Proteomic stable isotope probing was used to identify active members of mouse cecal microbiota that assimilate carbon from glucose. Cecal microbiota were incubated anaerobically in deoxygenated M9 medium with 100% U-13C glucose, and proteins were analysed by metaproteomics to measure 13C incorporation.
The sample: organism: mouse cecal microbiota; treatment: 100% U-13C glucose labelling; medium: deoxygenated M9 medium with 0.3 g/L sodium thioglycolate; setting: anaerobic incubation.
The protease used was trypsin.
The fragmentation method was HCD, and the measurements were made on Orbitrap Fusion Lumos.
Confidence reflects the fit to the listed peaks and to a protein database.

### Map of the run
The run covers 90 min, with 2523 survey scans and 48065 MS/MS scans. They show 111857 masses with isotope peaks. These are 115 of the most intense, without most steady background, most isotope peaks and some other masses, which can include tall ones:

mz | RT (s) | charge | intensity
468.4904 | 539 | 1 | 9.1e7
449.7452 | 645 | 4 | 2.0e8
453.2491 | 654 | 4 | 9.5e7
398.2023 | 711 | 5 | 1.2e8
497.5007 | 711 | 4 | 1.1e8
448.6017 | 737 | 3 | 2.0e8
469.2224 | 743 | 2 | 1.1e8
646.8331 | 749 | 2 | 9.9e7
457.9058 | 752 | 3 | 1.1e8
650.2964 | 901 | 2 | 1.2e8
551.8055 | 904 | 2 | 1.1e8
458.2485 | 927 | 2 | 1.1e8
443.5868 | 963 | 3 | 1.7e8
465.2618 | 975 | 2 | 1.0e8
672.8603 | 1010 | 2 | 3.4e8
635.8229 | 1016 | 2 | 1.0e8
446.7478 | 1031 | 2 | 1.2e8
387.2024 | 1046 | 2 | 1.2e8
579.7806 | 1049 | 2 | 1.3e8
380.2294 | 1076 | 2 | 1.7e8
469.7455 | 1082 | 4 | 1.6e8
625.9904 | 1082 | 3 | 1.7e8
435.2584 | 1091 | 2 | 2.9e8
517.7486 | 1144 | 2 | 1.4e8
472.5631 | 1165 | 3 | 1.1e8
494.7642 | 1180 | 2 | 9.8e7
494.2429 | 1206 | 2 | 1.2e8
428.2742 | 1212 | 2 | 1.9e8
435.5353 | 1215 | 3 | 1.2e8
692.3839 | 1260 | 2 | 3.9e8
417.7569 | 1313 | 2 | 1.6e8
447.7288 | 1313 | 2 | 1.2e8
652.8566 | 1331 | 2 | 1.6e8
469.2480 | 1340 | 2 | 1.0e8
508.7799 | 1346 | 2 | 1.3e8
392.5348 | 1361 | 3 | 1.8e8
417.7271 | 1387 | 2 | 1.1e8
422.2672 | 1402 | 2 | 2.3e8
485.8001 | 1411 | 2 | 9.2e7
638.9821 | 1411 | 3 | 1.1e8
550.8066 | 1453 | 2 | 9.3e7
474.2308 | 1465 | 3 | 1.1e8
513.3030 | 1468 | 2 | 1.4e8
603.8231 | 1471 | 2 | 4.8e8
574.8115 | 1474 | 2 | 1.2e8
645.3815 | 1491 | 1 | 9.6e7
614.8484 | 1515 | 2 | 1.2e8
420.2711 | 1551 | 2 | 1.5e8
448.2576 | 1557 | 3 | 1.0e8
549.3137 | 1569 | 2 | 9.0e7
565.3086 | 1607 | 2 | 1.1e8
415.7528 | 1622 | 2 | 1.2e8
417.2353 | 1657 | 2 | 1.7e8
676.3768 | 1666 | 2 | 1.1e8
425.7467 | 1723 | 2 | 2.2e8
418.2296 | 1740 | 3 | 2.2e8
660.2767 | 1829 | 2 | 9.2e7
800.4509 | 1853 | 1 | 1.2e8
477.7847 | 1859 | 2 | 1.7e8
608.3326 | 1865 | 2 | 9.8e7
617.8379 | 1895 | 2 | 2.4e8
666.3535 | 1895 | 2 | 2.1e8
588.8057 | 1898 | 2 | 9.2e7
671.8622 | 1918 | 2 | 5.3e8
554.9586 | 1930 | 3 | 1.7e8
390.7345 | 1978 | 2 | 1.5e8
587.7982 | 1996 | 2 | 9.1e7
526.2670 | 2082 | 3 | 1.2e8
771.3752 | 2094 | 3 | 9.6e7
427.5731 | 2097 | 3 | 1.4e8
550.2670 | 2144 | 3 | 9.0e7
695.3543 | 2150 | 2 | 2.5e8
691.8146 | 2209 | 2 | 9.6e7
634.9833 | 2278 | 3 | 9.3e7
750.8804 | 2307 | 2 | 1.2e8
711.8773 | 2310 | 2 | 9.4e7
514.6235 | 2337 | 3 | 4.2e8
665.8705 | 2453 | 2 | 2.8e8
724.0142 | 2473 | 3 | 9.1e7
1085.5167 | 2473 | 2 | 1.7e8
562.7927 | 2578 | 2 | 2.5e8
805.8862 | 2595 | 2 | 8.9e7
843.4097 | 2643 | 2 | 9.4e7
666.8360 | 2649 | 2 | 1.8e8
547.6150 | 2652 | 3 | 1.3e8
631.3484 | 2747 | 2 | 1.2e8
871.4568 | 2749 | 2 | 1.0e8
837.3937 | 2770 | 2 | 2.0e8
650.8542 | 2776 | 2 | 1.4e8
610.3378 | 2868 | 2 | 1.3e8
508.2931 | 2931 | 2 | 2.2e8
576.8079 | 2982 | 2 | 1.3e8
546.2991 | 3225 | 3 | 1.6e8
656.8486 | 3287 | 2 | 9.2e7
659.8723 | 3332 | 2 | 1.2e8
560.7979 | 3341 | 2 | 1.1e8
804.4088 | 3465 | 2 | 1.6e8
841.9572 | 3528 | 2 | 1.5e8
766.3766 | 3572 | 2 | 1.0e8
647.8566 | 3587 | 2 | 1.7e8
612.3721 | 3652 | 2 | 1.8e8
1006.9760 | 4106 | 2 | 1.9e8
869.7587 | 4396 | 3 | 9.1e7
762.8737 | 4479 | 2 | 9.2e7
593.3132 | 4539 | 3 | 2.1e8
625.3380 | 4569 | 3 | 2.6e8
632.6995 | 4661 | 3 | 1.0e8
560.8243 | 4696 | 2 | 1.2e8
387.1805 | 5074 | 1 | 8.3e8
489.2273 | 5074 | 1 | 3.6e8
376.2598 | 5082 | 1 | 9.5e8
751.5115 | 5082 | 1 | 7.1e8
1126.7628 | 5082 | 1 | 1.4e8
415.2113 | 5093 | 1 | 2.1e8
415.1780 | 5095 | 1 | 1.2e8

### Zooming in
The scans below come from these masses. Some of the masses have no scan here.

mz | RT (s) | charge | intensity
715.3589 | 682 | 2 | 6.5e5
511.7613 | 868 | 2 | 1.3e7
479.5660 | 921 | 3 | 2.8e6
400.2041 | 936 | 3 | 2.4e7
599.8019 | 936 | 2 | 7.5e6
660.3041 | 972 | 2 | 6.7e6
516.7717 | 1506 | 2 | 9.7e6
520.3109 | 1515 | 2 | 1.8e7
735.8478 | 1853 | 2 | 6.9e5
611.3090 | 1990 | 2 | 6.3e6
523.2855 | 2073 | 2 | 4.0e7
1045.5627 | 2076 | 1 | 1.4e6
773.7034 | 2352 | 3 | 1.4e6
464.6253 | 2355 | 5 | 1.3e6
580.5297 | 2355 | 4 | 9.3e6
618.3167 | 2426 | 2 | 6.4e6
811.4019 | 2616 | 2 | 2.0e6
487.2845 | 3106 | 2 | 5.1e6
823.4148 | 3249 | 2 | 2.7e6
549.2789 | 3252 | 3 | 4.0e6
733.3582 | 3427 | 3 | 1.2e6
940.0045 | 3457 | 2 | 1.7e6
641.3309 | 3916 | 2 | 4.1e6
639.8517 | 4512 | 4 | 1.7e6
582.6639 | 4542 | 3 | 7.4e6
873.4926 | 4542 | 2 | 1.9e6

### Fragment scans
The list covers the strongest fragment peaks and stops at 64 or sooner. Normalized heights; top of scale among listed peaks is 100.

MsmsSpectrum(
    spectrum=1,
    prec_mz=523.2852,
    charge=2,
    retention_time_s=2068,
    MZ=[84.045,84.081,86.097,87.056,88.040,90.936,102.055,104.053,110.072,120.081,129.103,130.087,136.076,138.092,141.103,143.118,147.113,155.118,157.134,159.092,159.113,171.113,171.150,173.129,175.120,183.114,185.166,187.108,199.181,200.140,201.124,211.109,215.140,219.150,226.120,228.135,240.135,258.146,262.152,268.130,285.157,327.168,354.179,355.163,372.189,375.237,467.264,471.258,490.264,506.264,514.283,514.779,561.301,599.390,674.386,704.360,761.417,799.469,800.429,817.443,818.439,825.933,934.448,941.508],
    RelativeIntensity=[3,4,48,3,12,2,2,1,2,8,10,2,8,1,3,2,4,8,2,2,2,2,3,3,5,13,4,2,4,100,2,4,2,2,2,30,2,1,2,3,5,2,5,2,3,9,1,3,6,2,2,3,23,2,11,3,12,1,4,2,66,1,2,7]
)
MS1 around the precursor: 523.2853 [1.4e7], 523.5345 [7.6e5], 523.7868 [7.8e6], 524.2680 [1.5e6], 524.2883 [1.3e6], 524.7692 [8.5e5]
What it could be:
#1 NLGSIADLSR (0.99)
Peak annotations: imm L/I (86.097); a_1 (87.056); imm D (88.040); LG-CO internal (143.118); LG internal (171.113); SI-CO internal (173.129); y_1 (175.120); SI-H2O internal (183.114); a_2 (200.140); SI internal (201.124); b_2-NH3 (211.109); b_2 (228.135); LGS-H2O internal (240.135); LGS internal (258.146); y_2 (262.152); b_3-NH3 (268.130); b_3 (285.157); b_4-H2O (354.179); b_4-NH3 (355.163); b_4 (372.189); y_3 (375.237); b_5-H2O (467.264); y_4 (490.264); precursor-H2O++ (514.283); precursor-NH3++ (514.779); y_5 (561.301); y_6 (674.386); y_7 (761.417); y_8-H2O (800.429); y_8 (818.439)

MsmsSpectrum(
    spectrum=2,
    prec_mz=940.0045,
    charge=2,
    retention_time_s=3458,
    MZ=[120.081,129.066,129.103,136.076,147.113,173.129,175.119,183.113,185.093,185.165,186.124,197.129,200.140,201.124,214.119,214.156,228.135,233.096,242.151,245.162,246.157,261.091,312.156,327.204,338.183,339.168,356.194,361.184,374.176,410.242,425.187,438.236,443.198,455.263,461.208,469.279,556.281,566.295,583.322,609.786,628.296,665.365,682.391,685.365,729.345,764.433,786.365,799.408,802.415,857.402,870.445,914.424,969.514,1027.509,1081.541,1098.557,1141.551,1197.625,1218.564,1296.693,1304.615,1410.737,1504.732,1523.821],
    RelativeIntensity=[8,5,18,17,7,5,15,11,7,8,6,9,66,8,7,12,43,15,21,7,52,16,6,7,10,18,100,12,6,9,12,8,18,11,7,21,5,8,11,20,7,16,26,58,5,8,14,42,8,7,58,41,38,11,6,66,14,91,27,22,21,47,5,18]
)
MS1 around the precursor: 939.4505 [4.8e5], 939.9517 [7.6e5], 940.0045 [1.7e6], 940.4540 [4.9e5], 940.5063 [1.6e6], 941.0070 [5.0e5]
What it could be:
#1 NIQINVVEVANPNLDAR (0.99)
Peak annotations: y_1 (175.119); NV-CO internal (186.124); a_2 (200.140); NV internal (214.119); IQ-CO internal (214.156); b_2 (228.135); IQ internal (242.151); y_2 (246.157); INV internal (327.204); b_3-H2O (338.183); b_3-NH3 (339.168); b_3 (356.194); y_3 (361.184); QINV internal (455.263); b_4 (469.279); b_5-NH3 (566.295); b_5 (583.322); b_6-NH3 (665.365); b_6 (682.391); y_6 (685.365); b_7-NH3 (764.433); y_7 (799.408); y_8 (870.445); y_9 (969.514); y_10 (1098.557); y_11 (1197.625); y_12 (1296.693); y_13 (1410.737); y_14 (1523.821)

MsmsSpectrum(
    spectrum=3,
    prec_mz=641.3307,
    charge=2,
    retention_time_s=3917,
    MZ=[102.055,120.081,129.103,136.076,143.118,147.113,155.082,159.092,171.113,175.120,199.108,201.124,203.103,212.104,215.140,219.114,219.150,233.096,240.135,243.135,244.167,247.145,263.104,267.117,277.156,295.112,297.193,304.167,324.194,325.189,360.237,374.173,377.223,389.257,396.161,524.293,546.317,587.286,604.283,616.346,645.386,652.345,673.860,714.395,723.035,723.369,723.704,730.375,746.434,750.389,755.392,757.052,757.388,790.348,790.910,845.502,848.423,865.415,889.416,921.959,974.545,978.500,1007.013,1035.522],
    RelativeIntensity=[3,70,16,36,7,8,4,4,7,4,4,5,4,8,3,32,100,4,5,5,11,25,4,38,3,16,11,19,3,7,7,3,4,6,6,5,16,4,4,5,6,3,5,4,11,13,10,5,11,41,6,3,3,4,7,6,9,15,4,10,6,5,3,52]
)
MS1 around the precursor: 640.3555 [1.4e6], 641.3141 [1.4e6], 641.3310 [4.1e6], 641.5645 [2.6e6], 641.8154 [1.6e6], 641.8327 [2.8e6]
What it could be:
#1 FVGLDPEFMVK (0.99)
Peak annotations: imm E (102.055); imm F (120.081); y_1-H2O (129.103); GL-CO internal (143.118); y_1 (147.113); GL internal (171.113); a_2 (219.150); b_2 (247.145); b_3 (304.167); PEF internal (374.173); y_3 (377.223); y_4 (524.293); PEFMV internal (604.283); y_6 (750.389); y_7 (865.415); y_8 (978.500); y_9 (1035.522)

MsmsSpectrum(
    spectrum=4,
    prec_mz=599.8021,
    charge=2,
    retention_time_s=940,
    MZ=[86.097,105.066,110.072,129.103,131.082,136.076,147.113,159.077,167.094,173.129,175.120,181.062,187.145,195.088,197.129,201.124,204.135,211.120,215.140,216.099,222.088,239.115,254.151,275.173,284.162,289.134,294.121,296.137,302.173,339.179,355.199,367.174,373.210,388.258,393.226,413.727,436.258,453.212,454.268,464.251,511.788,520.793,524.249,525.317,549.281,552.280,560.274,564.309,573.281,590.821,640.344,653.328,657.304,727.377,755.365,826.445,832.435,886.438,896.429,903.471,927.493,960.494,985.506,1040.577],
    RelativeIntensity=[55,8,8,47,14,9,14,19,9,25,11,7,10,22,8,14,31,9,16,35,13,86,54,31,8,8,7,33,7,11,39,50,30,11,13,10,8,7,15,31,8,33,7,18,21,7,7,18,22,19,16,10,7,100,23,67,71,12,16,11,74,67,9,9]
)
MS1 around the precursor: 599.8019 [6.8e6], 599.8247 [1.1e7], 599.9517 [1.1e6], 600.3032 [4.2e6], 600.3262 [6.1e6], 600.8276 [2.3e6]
What it could be:
#1 THGAPLGGDAFR (0.99)
Peak annotations: imm L/I (86.097); imm H (110.072); y_1 (175.120); a_2 (211.120); b_2 (239.115); b_3 (296.137); a_4 (339.179); b_4 (367.174); y_3 (393.226); y_11++ (549.281); y_8 (832.435); y_9-NH3 (886.438); y_9 (903.471); y_10 (960.494)
Likely interfering peptide: ASLTVSDHIAGK, charge 2, m/z 599.82; its peaks: y_1 (147.113); b_2 (159.077); y_2 (204.135); y_3 (275.173); b_4 (373.210); y_4 (388.258); y_5 (525.317); y_6 (640.344); y_7 (727.377); y_8 (826.445); y_9 (927.493); y_10 (1040.577)

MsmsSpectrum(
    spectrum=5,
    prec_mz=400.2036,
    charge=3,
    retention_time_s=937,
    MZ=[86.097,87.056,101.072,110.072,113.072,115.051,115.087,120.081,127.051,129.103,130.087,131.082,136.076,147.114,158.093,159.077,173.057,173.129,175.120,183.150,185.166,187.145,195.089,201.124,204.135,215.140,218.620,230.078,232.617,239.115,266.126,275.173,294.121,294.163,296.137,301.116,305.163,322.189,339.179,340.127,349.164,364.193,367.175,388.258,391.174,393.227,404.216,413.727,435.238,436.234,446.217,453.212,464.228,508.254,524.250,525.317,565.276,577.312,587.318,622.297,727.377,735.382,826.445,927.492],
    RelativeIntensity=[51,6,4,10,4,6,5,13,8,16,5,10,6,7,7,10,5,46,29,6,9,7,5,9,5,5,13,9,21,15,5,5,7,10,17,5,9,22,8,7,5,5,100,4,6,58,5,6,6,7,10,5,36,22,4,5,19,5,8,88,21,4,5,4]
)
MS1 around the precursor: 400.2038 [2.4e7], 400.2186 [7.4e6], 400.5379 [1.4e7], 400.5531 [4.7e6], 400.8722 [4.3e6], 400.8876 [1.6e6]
The same neutral mass as scan 4, in a different charge state and at about the same time. The peaks in common include scan 4's b_2, b_3, b_4, y_1 and y_3.
What it could be:
#1 THGAPLGGDAFR (0.99)
Peak annotations: imm L/I (86.097); GG-CO internal (87.056); imm H (110.072); GG internal (115.051); imm F (120.081); y_1-NH3 (158.093); GD internal (173.057); y_1 (175.120); HG internal (195.089); GGD internal (230.078); b_5++ (232.617); b_2 (239.115); HGA internal (266.126); b_3 (296.137); GGDA internal (301.116); y_2-NH3 (305.163); y_2 (322.189); a_4 (339.179); b_4-H2O (349.164); b_4 (367.175); y_3 (393.227); a_5 (436.234); b_5-H2O (446.217); b_5 (464.228); y_4 (508.254); y_5 (565.276); b_6 (577.312); y_6 (622.297); y_7 (735.382)
Likely interfering peptide: ASLTVSDHIAGK, charge 3, m/z 400.22; its peaks: y_1 (147.114); b_2 (159.077); y_2 (204.135); y_3 (275.173); y_4 (388.258); y_5 (525.317); y_7 (727.377); y_8 (826.445); y_9 (927.492)

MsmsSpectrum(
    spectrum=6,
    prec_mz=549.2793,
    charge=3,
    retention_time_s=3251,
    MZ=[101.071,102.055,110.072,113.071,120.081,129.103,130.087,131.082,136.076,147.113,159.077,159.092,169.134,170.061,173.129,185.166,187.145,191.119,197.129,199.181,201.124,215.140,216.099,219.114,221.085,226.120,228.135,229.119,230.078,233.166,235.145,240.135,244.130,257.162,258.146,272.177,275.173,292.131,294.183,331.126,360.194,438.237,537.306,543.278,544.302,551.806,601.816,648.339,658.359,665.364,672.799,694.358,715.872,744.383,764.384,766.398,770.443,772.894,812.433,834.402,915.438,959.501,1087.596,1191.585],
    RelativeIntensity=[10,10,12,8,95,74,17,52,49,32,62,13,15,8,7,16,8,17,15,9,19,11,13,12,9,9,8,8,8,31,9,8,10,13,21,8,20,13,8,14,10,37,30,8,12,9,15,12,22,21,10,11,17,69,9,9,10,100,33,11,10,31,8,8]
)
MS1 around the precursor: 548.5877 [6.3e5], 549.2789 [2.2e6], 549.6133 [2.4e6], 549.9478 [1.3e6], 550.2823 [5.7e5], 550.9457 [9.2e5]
What it could be:
#1 TGGDLDKFFQVYQK (0.99)
Peak annotations: imm Q (101.071); imm F (120.081); y_1-H2O (129.103); y_1-NH3 (130.087); a_2 (131.082); imm Y (136.076); y_1 (147.113); b_2 (159.077); DL-CO internal (201.124); b_3 (216.099); QV internal (228.135); DL internal (229.119); GGD internal (230.078); DK internal (244.130); y_2-H2O (257.162); y_2-NH3 (258.146); y_2 (275.173); YQ internal (292.131); b_4 (331.126); y_3 (438.237); y_4 (537.306); precursor-H2O+++ (543.278); y_8++ (544.302); y_9++ (601.816); y_5-NH3 (648.339); y_10++ (658.359); y_5 (665.364); y_11++ (715.872); y_12++ (744.383); y_13-NH3++ (764.384); y_13++ (772.894); y_6 (812.433); b_8 (834.402); y_7 (959.501); y_8 (1087.596)

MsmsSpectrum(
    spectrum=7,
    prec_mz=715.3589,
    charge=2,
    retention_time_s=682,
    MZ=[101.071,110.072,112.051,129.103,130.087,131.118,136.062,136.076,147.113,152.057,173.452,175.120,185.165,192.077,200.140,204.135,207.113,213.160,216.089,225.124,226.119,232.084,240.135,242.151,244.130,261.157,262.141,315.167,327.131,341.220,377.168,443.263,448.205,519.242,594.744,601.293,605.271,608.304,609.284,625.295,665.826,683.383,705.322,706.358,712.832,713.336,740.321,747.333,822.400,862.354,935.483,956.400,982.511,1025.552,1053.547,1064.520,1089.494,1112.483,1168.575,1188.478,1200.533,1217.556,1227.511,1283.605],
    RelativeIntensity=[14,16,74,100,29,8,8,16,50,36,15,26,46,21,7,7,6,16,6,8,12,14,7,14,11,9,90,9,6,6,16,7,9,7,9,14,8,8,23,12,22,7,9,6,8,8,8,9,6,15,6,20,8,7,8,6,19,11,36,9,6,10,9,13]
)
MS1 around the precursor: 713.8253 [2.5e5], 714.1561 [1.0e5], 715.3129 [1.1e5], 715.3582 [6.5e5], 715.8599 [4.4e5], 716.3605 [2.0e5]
What it could be:
#1 VLQGERPMAADDK (0.99)
Peak annotations: imm Q (101.071); y_1-H2O (129.103); y_1-NH3 (130.087); y_1 (147.113); a_2 (185.165); b_2 (213.160); LQ internal (242.151); y_2-H2O (244.130); y_2 (262.141); b_3 (341.220); y_3 (377.168); y_4 (448.205); y_5 (519.242); y_11++ (609.284); y_12++ (665.826); b_6 (683.383); precursor-H2O++ (706.358); y_7 (747.333); b_9 (982.511); a_10 (1025.552); b_10 (1053.547); y_10 (1089.494); b_11 (1168.575); y_11-NH3 (1200.533); y_11 (1217.556); b_12 (1283.605)

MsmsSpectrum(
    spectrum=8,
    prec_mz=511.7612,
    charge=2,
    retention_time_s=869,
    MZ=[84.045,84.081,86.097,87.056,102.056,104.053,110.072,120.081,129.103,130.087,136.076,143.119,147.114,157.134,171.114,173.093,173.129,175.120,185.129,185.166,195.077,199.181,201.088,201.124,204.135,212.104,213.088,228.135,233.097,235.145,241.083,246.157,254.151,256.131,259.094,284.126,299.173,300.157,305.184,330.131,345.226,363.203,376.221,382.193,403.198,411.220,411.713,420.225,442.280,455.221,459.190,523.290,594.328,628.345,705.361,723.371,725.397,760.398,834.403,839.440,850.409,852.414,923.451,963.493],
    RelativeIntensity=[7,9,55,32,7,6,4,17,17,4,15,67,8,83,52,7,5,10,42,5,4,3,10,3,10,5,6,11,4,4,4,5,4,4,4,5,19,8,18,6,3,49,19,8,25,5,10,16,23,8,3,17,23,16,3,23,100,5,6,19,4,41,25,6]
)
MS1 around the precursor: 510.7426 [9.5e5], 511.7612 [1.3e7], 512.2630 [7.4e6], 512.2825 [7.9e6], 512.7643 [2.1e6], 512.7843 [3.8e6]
What it could be:
#1 VAEEAFATGK (0.99)
Peak annotations: imm E-H2O (84.045); imm K-NH3 (84.081); imm E (102.056); imm F (120.081); y_1-H2O (129.103); y_1-NH3 (130.087); a_2 (143.119); y_1 (147.114); b_2 (171.114); y_2 (204.135); b_3 (300.157); y_3 (305.184); AEE internal (330.131); y_4 (376.221); y_5 (523.290); y_6 (594.328); y_7-H2O (705.361); y_7 (723.371); y_8-H2O (834.403); y_8 (852.414); y_9 (923.451)

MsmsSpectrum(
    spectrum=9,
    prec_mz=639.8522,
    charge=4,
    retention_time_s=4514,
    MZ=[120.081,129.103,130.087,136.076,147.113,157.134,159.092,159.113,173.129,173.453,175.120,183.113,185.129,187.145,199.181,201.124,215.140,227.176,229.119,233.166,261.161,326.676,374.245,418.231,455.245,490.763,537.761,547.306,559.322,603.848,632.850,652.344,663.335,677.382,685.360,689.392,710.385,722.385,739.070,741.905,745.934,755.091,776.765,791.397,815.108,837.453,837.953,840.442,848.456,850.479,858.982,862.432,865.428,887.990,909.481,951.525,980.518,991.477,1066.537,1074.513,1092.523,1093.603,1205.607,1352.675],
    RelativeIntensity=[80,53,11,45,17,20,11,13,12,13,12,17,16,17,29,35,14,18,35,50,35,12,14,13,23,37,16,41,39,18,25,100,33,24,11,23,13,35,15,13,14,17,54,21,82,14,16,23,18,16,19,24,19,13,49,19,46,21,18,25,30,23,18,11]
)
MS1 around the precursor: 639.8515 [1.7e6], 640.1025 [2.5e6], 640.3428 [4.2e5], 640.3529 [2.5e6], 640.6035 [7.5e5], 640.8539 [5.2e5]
What it could be:
#1 IDLNRPMPEILAELTKYPVSTR (0.99)
Peak annotations: imm Y (136.076); y_1 (175.120); a_2 (201.124); b_2 (229.119); y_5 (559.322); y_11++ (632.850); y_12++ (689.392); y_6 (722.385); y_19+++ (739.070); y_13++ (745.934); y_20+++ (776.765); y_21+++ (815.108); b_7 (840.442); y_7 (850.479); y_15++ (858.982); y_8 (951.525); b_9 (1066.537)

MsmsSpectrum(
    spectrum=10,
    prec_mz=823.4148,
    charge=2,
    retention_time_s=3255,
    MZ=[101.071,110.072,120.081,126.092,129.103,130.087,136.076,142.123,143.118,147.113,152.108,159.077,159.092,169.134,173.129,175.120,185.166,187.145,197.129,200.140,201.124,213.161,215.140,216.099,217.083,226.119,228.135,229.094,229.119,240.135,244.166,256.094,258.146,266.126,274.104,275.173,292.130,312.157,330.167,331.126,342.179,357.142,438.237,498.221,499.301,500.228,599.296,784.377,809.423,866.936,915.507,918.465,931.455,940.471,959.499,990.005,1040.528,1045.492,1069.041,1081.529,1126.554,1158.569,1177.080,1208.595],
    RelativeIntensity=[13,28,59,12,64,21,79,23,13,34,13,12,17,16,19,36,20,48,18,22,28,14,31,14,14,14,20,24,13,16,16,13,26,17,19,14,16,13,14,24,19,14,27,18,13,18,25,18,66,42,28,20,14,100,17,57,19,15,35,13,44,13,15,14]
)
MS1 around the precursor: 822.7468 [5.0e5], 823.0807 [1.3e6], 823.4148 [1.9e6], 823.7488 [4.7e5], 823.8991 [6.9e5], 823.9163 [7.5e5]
Same neutral mass as scan 6, at another charge and at about the same time. The peaks in common include that scan's b_2, b_3, b_4, y_1, y_2, y_3 and y_7.
What it could be:
#1 TGGDLDKFFQVYQK (0.99)
Peak annotations: imm Q (101.071); imm F (120.081); y_1-H2O (129.103); y_1-NH3 (130.087); imm Y (136.076); y_1 (147.113); b_2 (159.077); b_3 (216.099); y_2-NH3 (258.146); y_2 (275.173); b_4 (331.126); y_3 (438.237); y_7 (959.499); b_11 (1208.595)

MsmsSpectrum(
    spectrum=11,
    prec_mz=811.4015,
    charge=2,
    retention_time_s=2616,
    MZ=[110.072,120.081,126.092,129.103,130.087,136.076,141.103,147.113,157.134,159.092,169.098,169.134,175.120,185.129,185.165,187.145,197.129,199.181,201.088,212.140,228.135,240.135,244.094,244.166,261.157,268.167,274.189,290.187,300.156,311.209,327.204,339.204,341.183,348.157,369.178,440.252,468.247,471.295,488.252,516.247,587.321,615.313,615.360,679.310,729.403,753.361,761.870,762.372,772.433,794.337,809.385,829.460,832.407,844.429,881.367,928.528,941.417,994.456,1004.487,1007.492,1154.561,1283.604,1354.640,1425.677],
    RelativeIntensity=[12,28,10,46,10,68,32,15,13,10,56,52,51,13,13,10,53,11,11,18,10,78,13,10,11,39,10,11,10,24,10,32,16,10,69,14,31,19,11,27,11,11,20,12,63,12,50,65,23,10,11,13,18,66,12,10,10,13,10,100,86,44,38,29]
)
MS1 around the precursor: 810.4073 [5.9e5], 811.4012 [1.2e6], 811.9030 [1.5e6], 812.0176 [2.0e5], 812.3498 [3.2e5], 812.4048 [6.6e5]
What it could be:
#1 VPAAEFYDNGGNLVR (0.99)
Peak annotations: imm F (120.081); imm Y (136.076); PA-CO internal (141.103); PA internal (169.098); a_2 (169.134); y_1 (175.120); b_2 (197.129); AE internal (201.088); NL internal (228.135); PAA internal (240.135); b_3 (268.167); y_2 (274.189); a_4 (311.209); NLV internal (327.204); b_4 (339.204); AEF internal (348.157); PAAE internal (369.178); a_5 (440.252); b_5 (468.247); PAAEF internal (516.247); a_6 (587.321); b_6 (615.313); y_6 (615.360); PAAEFY internal (679.310); y_7 (729.403); y_14-NH3++ (753.361); y_14++ (761.870); y_14++ isotope (762.372); y_8 (844.429); y_9 (1007.492); y_10 (1154.561); y_11 (1283.604); y_12 (1354.640); y_13 (1425.677)

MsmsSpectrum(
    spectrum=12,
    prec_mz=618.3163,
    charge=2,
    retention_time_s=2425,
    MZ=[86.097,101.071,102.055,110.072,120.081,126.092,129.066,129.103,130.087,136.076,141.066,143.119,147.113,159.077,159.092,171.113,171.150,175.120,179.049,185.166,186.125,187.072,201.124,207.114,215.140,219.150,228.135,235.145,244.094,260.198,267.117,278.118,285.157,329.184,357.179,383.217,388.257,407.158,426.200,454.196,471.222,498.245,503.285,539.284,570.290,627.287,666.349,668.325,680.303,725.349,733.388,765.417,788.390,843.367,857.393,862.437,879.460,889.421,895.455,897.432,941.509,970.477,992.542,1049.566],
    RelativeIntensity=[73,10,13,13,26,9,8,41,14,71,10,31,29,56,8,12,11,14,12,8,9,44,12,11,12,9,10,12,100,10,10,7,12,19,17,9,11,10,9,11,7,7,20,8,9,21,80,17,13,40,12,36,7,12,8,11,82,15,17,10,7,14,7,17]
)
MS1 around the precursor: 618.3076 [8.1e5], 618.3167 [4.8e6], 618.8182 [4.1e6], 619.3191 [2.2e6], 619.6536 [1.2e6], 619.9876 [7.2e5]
What it could be: unidentified

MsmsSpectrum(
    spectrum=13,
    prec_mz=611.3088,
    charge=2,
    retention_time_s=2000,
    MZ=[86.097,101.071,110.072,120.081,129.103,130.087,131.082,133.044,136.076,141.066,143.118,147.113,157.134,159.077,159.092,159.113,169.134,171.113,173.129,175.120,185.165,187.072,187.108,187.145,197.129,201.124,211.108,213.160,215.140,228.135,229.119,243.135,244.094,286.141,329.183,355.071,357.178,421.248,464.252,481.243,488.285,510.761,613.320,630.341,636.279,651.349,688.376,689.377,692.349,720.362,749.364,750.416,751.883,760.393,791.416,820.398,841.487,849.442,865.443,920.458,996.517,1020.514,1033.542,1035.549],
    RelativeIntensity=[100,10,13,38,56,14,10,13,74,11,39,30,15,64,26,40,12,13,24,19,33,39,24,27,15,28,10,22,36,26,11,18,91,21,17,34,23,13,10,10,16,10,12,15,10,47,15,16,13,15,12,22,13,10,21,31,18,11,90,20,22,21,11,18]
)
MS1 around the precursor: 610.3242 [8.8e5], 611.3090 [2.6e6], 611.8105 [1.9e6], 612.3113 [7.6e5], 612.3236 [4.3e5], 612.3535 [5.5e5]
What it could be:
#1 DAGLNVYDQVK (0.50)
Peak annotations: imm L/I (86.097); imm Q (101.071); y_1-H2O (129.103); y_1-NH3 (130.087); imm Y (136.076); y_1 (147.113); a_2 (159.077); b_2 (187.072); b_3 (244.094); a_4 (329.183); b_4 (357.178); y_7 (865.443); y_9 (1035.549)

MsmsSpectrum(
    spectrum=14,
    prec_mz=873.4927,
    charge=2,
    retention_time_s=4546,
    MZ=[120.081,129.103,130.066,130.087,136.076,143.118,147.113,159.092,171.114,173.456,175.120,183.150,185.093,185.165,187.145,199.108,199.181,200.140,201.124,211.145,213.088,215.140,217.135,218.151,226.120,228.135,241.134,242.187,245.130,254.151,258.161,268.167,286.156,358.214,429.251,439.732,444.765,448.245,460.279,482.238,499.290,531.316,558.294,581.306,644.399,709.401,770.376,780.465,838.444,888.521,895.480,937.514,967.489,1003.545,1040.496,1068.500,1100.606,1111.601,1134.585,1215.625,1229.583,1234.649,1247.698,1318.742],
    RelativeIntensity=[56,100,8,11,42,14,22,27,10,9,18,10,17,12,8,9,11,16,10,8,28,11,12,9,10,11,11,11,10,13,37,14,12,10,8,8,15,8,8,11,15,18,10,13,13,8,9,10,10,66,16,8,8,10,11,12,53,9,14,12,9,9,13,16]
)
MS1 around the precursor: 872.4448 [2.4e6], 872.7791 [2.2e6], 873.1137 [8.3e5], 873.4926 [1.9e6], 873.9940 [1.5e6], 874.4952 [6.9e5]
What it could be:
#1 ADLKAFAEQLVNLSVK (0.90)
Peak annotations: imm F (120.081); y_1-H2O (129.103); y_1-NH3 (130.087); y_1 (147.113); b_5 (499.290); y_14++ (780.465); y_11 (1247.698); y_12 (1318.742)

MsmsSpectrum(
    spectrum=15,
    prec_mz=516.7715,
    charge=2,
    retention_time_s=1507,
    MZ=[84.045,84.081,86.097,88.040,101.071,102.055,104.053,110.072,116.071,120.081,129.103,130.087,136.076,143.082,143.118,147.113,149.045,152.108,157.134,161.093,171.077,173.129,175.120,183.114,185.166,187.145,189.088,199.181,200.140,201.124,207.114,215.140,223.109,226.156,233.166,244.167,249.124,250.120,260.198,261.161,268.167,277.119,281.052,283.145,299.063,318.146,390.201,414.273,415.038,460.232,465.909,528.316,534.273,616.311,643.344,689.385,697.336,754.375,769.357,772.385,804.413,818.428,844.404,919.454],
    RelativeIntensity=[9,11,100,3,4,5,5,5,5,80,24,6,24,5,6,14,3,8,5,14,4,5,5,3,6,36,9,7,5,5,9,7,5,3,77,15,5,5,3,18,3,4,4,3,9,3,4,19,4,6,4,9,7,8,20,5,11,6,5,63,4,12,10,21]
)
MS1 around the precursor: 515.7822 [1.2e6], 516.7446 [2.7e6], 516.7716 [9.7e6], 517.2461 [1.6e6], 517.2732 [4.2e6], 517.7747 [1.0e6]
What it could be:
#1 LFEDNPGIK (0.98)
Peak annotations: imm E-H2O (84.045); imm K-NH3 (84.081); imm L/I (86.097); imm D (88.040); imm E (102.055); imm F (120.081); y_1-H2O (129.103); y_1-NH3 (130.087); y_1 (147.113); a_2 (233.166); FE-CO internal (249.124); y_2 (260.198); b_2 (261.161); PGI internal (268.167); FE internal (277.119); b_3 (390.201); y_4 (414.273); y_8++ (460.232); y_5 (528.316); y_6 (643.344); y_7-H2O (754.375); y_7 (772.385); y_8 (919.454)

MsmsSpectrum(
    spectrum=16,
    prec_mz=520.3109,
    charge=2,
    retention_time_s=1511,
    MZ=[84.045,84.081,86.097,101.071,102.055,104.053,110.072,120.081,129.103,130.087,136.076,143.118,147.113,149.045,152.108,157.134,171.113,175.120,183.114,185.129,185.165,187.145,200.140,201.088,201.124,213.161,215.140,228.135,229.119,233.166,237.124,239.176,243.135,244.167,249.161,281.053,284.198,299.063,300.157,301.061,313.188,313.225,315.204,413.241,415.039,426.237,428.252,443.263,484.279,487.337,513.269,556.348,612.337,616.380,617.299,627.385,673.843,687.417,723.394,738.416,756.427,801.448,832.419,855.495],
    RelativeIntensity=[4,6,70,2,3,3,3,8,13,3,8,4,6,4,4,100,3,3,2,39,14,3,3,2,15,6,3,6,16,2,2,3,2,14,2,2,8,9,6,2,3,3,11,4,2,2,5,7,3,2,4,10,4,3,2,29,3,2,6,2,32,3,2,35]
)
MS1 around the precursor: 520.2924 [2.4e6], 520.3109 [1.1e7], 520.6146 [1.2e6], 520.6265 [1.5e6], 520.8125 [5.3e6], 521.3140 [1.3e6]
What it could be:
#1 AIVEAIQAPK (0.99)
Peak annotations: imm E-H2O (84.045); imm K-NH3 (84.081); imm L/I (86.097); imm Q (101.071); imm E (102.055); y_1-H2O (129.103); y_1-NH3 (130.087); y_1 (147.113); a_2 (157.134); b_2 (185.129); IV-CO internal (185.165); EA internal (201.088); VE-CO internal (201.124); IV internal (213.161); VE internal (229.119); y_2 (244.167); b_3 (284.198); VEA internal (300.157); AIQ internal (313.188); y_3 (315.204); b_4 (413.241); y_4-NH3 (426.237); y_8++ (428.252); y_4 (443.263); b_5 (484.279); y_5 (556.348); y_6 (627.385); y_7-H2O (738.416); y_7 (756.427); y_8 (855.495)

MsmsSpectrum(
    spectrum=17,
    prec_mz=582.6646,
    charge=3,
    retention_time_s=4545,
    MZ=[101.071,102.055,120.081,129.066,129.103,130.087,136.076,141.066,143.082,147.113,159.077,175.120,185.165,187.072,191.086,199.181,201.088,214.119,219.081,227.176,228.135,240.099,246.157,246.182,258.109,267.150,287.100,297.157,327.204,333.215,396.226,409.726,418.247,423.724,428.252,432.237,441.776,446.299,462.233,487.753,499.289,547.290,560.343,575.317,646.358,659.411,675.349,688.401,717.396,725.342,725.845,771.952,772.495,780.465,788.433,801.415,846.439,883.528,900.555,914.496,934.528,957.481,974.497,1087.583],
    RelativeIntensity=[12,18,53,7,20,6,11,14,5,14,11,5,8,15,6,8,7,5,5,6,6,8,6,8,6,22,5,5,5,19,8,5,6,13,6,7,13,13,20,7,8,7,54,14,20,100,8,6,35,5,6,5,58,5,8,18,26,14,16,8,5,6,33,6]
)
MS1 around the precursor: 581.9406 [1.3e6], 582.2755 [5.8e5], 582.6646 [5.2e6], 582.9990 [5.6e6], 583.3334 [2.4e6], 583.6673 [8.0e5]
Same neutral mass as scan 14, in a different charge state and at about the same time. The peaks in common include that scan's b_5, y_1 and y_14++.
What it could be:
#1 ADLKAFAEQLVNLSVK (0.99)
Peak annotations: imm Q (101.071); imm E (102.055); imm F (120.081); y_1-H2O (129.103); y_1-NH3 (130.087); y_1 (147.113); a_2 (159.077); b_2 (187.072); AE internal (201.088); VN internal (214.119); NL internal (228.135); EQ-H2O internal (240.099); y_2 (246.182); EQ internal (258.109); LVN internal (327.204); y_3 (333.215); KAFA internal (418.247); b_8++ (423.724); b_4 (428.252); y_8-H2O++ (441.776); y_4 (446.299); b_9++ (487.753); b_5 (499.289); y_5 (560.343); b_6 (646.358); y_6 (659.411); b_7 (717.396); y_14-NH3++ (771.952); y_7 (772.495); y_14++ (780.465); b_8 (846.439); y_8-NH3 (883.528); y_8 (900.555); b_9 (974.497); b_10 (1087.583)

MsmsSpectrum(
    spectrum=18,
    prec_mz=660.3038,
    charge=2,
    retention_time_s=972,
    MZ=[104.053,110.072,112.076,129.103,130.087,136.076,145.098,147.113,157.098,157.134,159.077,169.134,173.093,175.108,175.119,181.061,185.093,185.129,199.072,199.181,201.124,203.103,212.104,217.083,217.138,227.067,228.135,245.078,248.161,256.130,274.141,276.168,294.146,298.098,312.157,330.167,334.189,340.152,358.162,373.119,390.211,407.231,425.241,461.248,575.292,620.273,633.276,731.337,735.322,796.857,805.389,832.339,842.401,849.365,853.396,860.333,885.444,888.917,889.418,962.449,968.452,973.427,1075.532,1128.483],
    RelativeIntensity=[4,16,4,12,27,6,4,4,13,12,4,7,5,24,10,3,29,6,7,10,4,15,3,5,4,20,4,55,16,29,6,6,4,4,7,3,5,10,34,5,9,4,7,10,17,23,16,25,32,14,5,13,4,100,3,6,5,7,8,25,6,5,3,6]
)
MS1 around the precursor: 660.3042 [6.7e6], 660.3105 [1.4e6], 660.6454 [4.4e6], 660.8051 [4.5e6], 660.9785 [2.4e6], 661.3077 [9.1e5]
What it could be:
#1 EDLINC(cam)NANTR (0.99)
Peak annotations: y_1 (175.119); a_2 (217.083); b_2-H2O (227.067); IN internal (228.135); b_2 (245.078); y_2 (276.168); a_3 (330.167); b_3-H2O (340.152); b_3 (358.162); y_3 (390.211); y_4 (461.248); y_5 (575.292); y_6 (735.322); y_7-NH3 (832.339); y_7 (849.365); y_8 (962.449); y_9 (1075.532)
Likely interfering peptide: TTAIMPVHC(cam)YGKPC(cam)DTK, charge 3, m/z 660.31; its peaks: y_1 (147.113); b_2 (203.103); y_2 (248.161); b_3 (274.141); y_5 (620.273); y_7 (805.389); y_8 (968.452); y_9 (1128.483)

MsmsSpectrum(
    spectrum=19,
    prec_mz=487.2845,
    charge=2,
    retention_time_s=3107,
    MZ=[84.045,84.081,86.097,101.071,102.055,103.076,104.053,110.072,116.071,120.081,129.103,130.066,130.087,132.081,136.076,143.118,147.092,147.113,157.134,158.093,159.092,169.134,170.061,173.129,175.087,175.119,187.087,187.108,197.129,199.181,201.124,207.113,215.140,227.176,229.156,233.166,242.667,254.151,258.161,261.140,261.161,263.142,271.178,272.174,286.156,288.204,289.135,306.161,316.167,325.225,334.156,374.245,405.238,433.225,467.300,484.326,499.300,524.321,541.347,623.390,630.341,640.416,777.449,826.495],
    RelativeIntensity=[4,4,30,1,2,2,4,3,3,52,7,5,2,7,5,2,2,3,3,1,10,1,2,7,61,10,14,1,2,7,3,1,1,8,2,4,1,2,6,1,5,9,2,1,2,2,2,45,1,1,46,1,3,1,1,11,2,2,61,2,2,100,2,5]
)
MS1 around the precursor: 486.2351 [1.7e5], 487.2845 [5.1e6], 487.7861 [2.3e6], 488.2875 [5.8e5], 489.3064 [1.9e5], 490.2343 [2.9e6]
What it could be:
#1 FWVGPVIR (0.99)
Peak annotations: imm L/I (86.097); imm F (120.081); y_1-NH3 (158.093); imm W (159.092); PV-CO internal (169.134); y_1 (175.119); PV internal (197.129); y_4++ (242.667); VGP internal (254.151); WV-CO internal (258.161); y_5++ (271.178); WV internal (286.156); y_2 (288.204); a_2 (306.161); b_2 (334.156); y_7-NH3++ (405.238); b_3 (433.225); y_4-NH3 (467.300); y_4 (484.326); y_5-NH3 (524.321); y_5 (541.347); y_6-NH3 (623.390); y_6 (640.416); y_7 (826.495)

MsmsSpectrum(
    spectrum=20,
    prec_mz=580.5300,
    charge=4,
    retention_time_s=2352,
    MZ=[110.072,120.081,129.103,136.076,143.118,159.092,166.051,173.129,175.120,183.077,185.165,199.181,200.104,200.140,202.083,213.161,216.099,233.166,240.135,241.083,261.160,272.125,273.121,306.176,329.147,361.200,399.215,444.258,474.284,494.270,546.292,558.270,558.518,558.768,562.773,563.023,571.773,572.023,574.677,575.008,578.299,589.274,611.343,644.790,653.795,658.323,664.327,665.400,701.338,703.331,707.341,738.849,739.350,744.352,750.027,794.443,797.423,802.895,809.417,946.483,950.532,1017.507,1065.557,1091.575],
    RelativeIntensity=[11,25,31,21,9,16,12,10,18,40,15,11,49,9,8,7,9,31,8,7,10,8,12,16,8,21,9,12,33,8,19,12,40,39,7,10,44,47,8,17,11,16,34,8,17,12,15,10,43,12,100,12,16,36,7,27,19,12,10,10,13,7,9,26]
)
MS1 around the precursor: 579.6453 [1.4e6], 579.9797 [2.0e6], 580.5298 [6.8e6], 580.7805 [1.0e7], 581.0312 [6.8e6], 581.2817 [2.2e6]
What it could be:
#1 AQEEEKKAVEC(cam)GYWHLWR (0.99)
Peak annotations: imm H (110.072); imm Y (136.076); imm W (159.092); y_1 (175.120); b_2-NH3 (183.077); b_2 (200.104); KA internal (200.140); y_4++ (306.176); b_3 (329.147); y_2 (361.200); y_5++ (399.215); y_3 (474.284); y_17++++ (562.773); y_17++++ isotope (563.023); y_13+++ (578.299); y_8++ (589.274); y_4 (611.343); y_9-H2O++ (644.790); y_9++ (653.795); y_15+++ (664.327); y_10++ (703.331); y_16+++ (707.341); y_11++ (738.849); y_11++ isotope (739.350); y_17+++ (750.027); y_5 (797.423); y_12++ (802.895); y_7 (1017.507)

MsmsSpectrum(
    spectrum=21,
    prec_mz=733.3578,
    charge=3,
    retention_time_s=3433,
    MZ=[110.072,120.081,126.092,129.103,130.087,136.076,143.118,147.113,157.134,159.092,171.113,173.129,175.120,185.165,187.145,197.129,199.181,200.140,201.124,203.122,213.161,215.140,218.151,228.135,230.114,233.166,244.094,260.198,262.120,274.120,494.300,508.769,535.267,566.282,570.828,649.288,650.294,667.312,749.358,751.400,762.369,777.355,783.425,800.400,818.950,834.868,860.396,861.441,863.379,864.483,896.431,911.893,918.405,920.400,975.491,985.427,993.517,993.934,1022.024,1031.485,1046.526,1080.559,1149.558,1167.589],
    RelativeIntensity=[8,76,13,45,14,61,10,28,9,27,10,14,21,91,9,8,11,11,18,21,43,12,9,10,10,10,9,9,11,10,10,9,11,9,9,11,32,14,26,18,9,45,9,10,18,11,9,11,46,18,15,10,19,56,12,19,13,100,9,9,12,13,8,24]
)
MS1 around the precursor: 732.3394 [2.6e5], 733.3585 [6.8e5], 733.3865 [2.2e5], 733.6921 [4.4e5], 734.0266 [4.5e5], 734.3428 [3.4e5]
What it could be:
#1 WKDTDNTGISSELEQYAIK (0.99)
Peak annotations: y_1-H2O (129.103); y_1-NH3 (130.087); imm Y (136.076); y_1 (147.113); imm W (159.092); y_2 (260.198); y_4 (494.300); y_6 (751.400); y_7 (864.483); b_8 (918.405); y_8 (993.517); b_9 (1031.485); y_9 (1080.559); y_10 (1167.589)

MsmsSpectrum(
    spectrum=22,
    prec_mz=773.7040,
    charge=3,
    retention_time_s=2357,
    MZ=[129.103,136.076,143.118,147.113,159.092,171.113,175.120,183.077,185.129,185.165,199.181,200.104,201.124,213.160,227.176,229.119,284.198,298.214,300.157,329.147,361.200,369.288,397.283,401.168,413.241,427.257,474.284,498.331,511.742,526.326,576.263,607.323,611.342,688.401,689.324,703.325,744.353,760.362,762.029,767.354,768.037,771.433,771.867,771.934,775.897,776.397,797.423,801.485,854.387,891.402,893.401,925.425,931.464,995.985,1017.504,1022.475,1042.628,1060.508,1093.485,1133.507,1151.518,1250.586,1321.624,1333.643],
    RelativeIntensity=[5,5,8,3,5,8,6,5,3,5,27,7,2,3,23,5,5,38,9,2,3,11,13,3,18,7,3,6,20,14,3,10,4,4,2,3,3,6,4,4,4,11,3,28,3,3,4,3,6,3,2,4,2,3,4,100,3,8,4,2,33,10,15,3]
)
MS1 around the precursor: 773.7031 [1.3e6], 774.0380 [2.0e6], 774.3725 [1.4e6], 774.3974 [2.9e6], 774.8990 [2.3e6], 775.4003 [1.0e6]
Same neutral mass as scan 20, in a different charge state and at about the same time. The peaks in common include scan 20's b_3, y_1, y_2, y_3, y_4, y_5, y_7 and y_10++.
What it could be:
#1 AQEEEKKAVEC(cam)GYWHLWR (0.90)
Peak annotations: imm Y (136.076); imm W (159.092); y_1 (175.120); b_2-NH3 (183.077); b_2 (200.104); b_3 (329.147); y_2 (361.200); y_3 (474.284); y_4 (611.342); y_10++ (703.325); precursor-NH3+++ (768.037); y_5 (797.423); y_14++ (931.464); y_15++ (995.985); y_7 (1017.504); y_16++ (1060.508)

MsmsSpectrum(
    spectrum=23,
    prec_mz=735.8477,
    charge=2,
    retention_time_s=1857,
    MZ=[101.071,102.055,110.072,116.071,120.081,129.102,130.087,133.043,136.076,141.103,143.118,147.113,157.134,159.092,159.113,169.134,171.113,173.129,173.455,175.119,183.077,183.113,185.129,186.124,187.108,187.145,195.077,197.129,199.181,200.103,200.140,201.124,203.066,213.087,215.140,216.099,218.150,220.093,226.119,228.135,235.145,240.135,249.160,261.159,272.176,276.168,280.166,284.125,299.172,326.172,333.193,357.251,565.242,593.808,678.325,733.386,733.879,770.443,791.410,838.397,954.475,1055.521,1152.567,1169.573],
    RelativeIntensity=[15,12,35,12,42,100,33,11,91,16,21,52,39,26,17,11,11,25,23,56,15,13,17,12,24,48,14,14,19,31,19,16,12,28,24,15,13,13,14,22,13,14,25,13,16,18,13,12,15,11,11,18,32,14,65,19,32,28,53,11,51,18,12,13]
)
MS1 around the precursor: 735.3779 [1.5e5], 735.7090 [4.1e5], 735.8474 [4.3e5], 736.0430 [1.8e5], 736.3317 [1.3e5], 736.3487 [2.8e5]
What it could be:
#1 VSDNTYILC(cam)ETR (0.99)
Peak annotations: imm E (102.055); imm C(cam) (133.043); imm Y (136.076); a_2 (159.113); y_1 (175.119); b_2 (187.108); y_2 (276.168); b_3-H2O (284.125); y_4 (565.242); y_5 (678.325); y_6 (791.410); y_7 (954.475); y_8 (1055.521); y_9 (1169.573)

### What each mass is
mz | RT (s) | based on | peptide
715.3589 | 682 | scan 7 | VLQGERPMAADDK
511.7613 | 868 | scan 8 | VAEEAFATGK
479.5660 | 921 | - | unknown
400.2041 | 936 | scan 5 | THGAPLGGDAFR
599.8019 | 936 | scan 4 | THGAPLGGDAFR
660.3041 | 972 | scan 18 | EDLINC(cam)NANTR
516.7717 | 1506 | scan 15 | LFEDNPGIK
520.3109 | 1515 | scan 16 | AIVEAIQAPK
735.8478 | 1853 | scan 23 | VSDNTYILC(cam)ETR
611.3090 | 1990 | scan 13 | DAGLNVYDQVK (uncertain)
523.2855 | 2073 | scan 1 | NLGSIADLSR
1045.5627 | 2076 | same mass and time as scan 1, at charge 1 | NLGSIADLSR
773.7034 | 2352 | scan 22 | AQEEEKKAVEC(cam)GYWHLWR
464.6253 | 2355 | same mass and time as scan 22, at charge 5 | AQEEEKKAVEC(cam)GYWHLWR
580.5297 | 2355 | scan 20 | AQEEEKKAVEC(cam)GYWHLWR
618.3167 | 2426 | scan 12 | unknown
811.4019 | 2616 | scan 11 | VPAAEFYDNGGNLVR
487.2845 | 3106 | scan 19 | FWVGPVIR
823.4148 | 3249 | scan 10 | TGGDLDKFFQVYQK
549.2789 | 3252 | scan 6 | TGGDLDKFFQVYQK
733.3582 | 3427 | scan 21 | WKDTDNTGISSELEQYAIK
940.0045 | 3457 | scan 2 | NIQINVVEVANPNLDAR
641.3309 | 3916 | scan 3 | FVGLDPEFMVK
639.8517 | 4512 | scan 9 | IDLNRPMPEILAELTKYPVSTR
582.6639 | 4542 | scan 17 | ADLKAFAEQLVNLSVK
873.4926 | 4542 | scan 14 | ADLKAFAEQLVNLSVK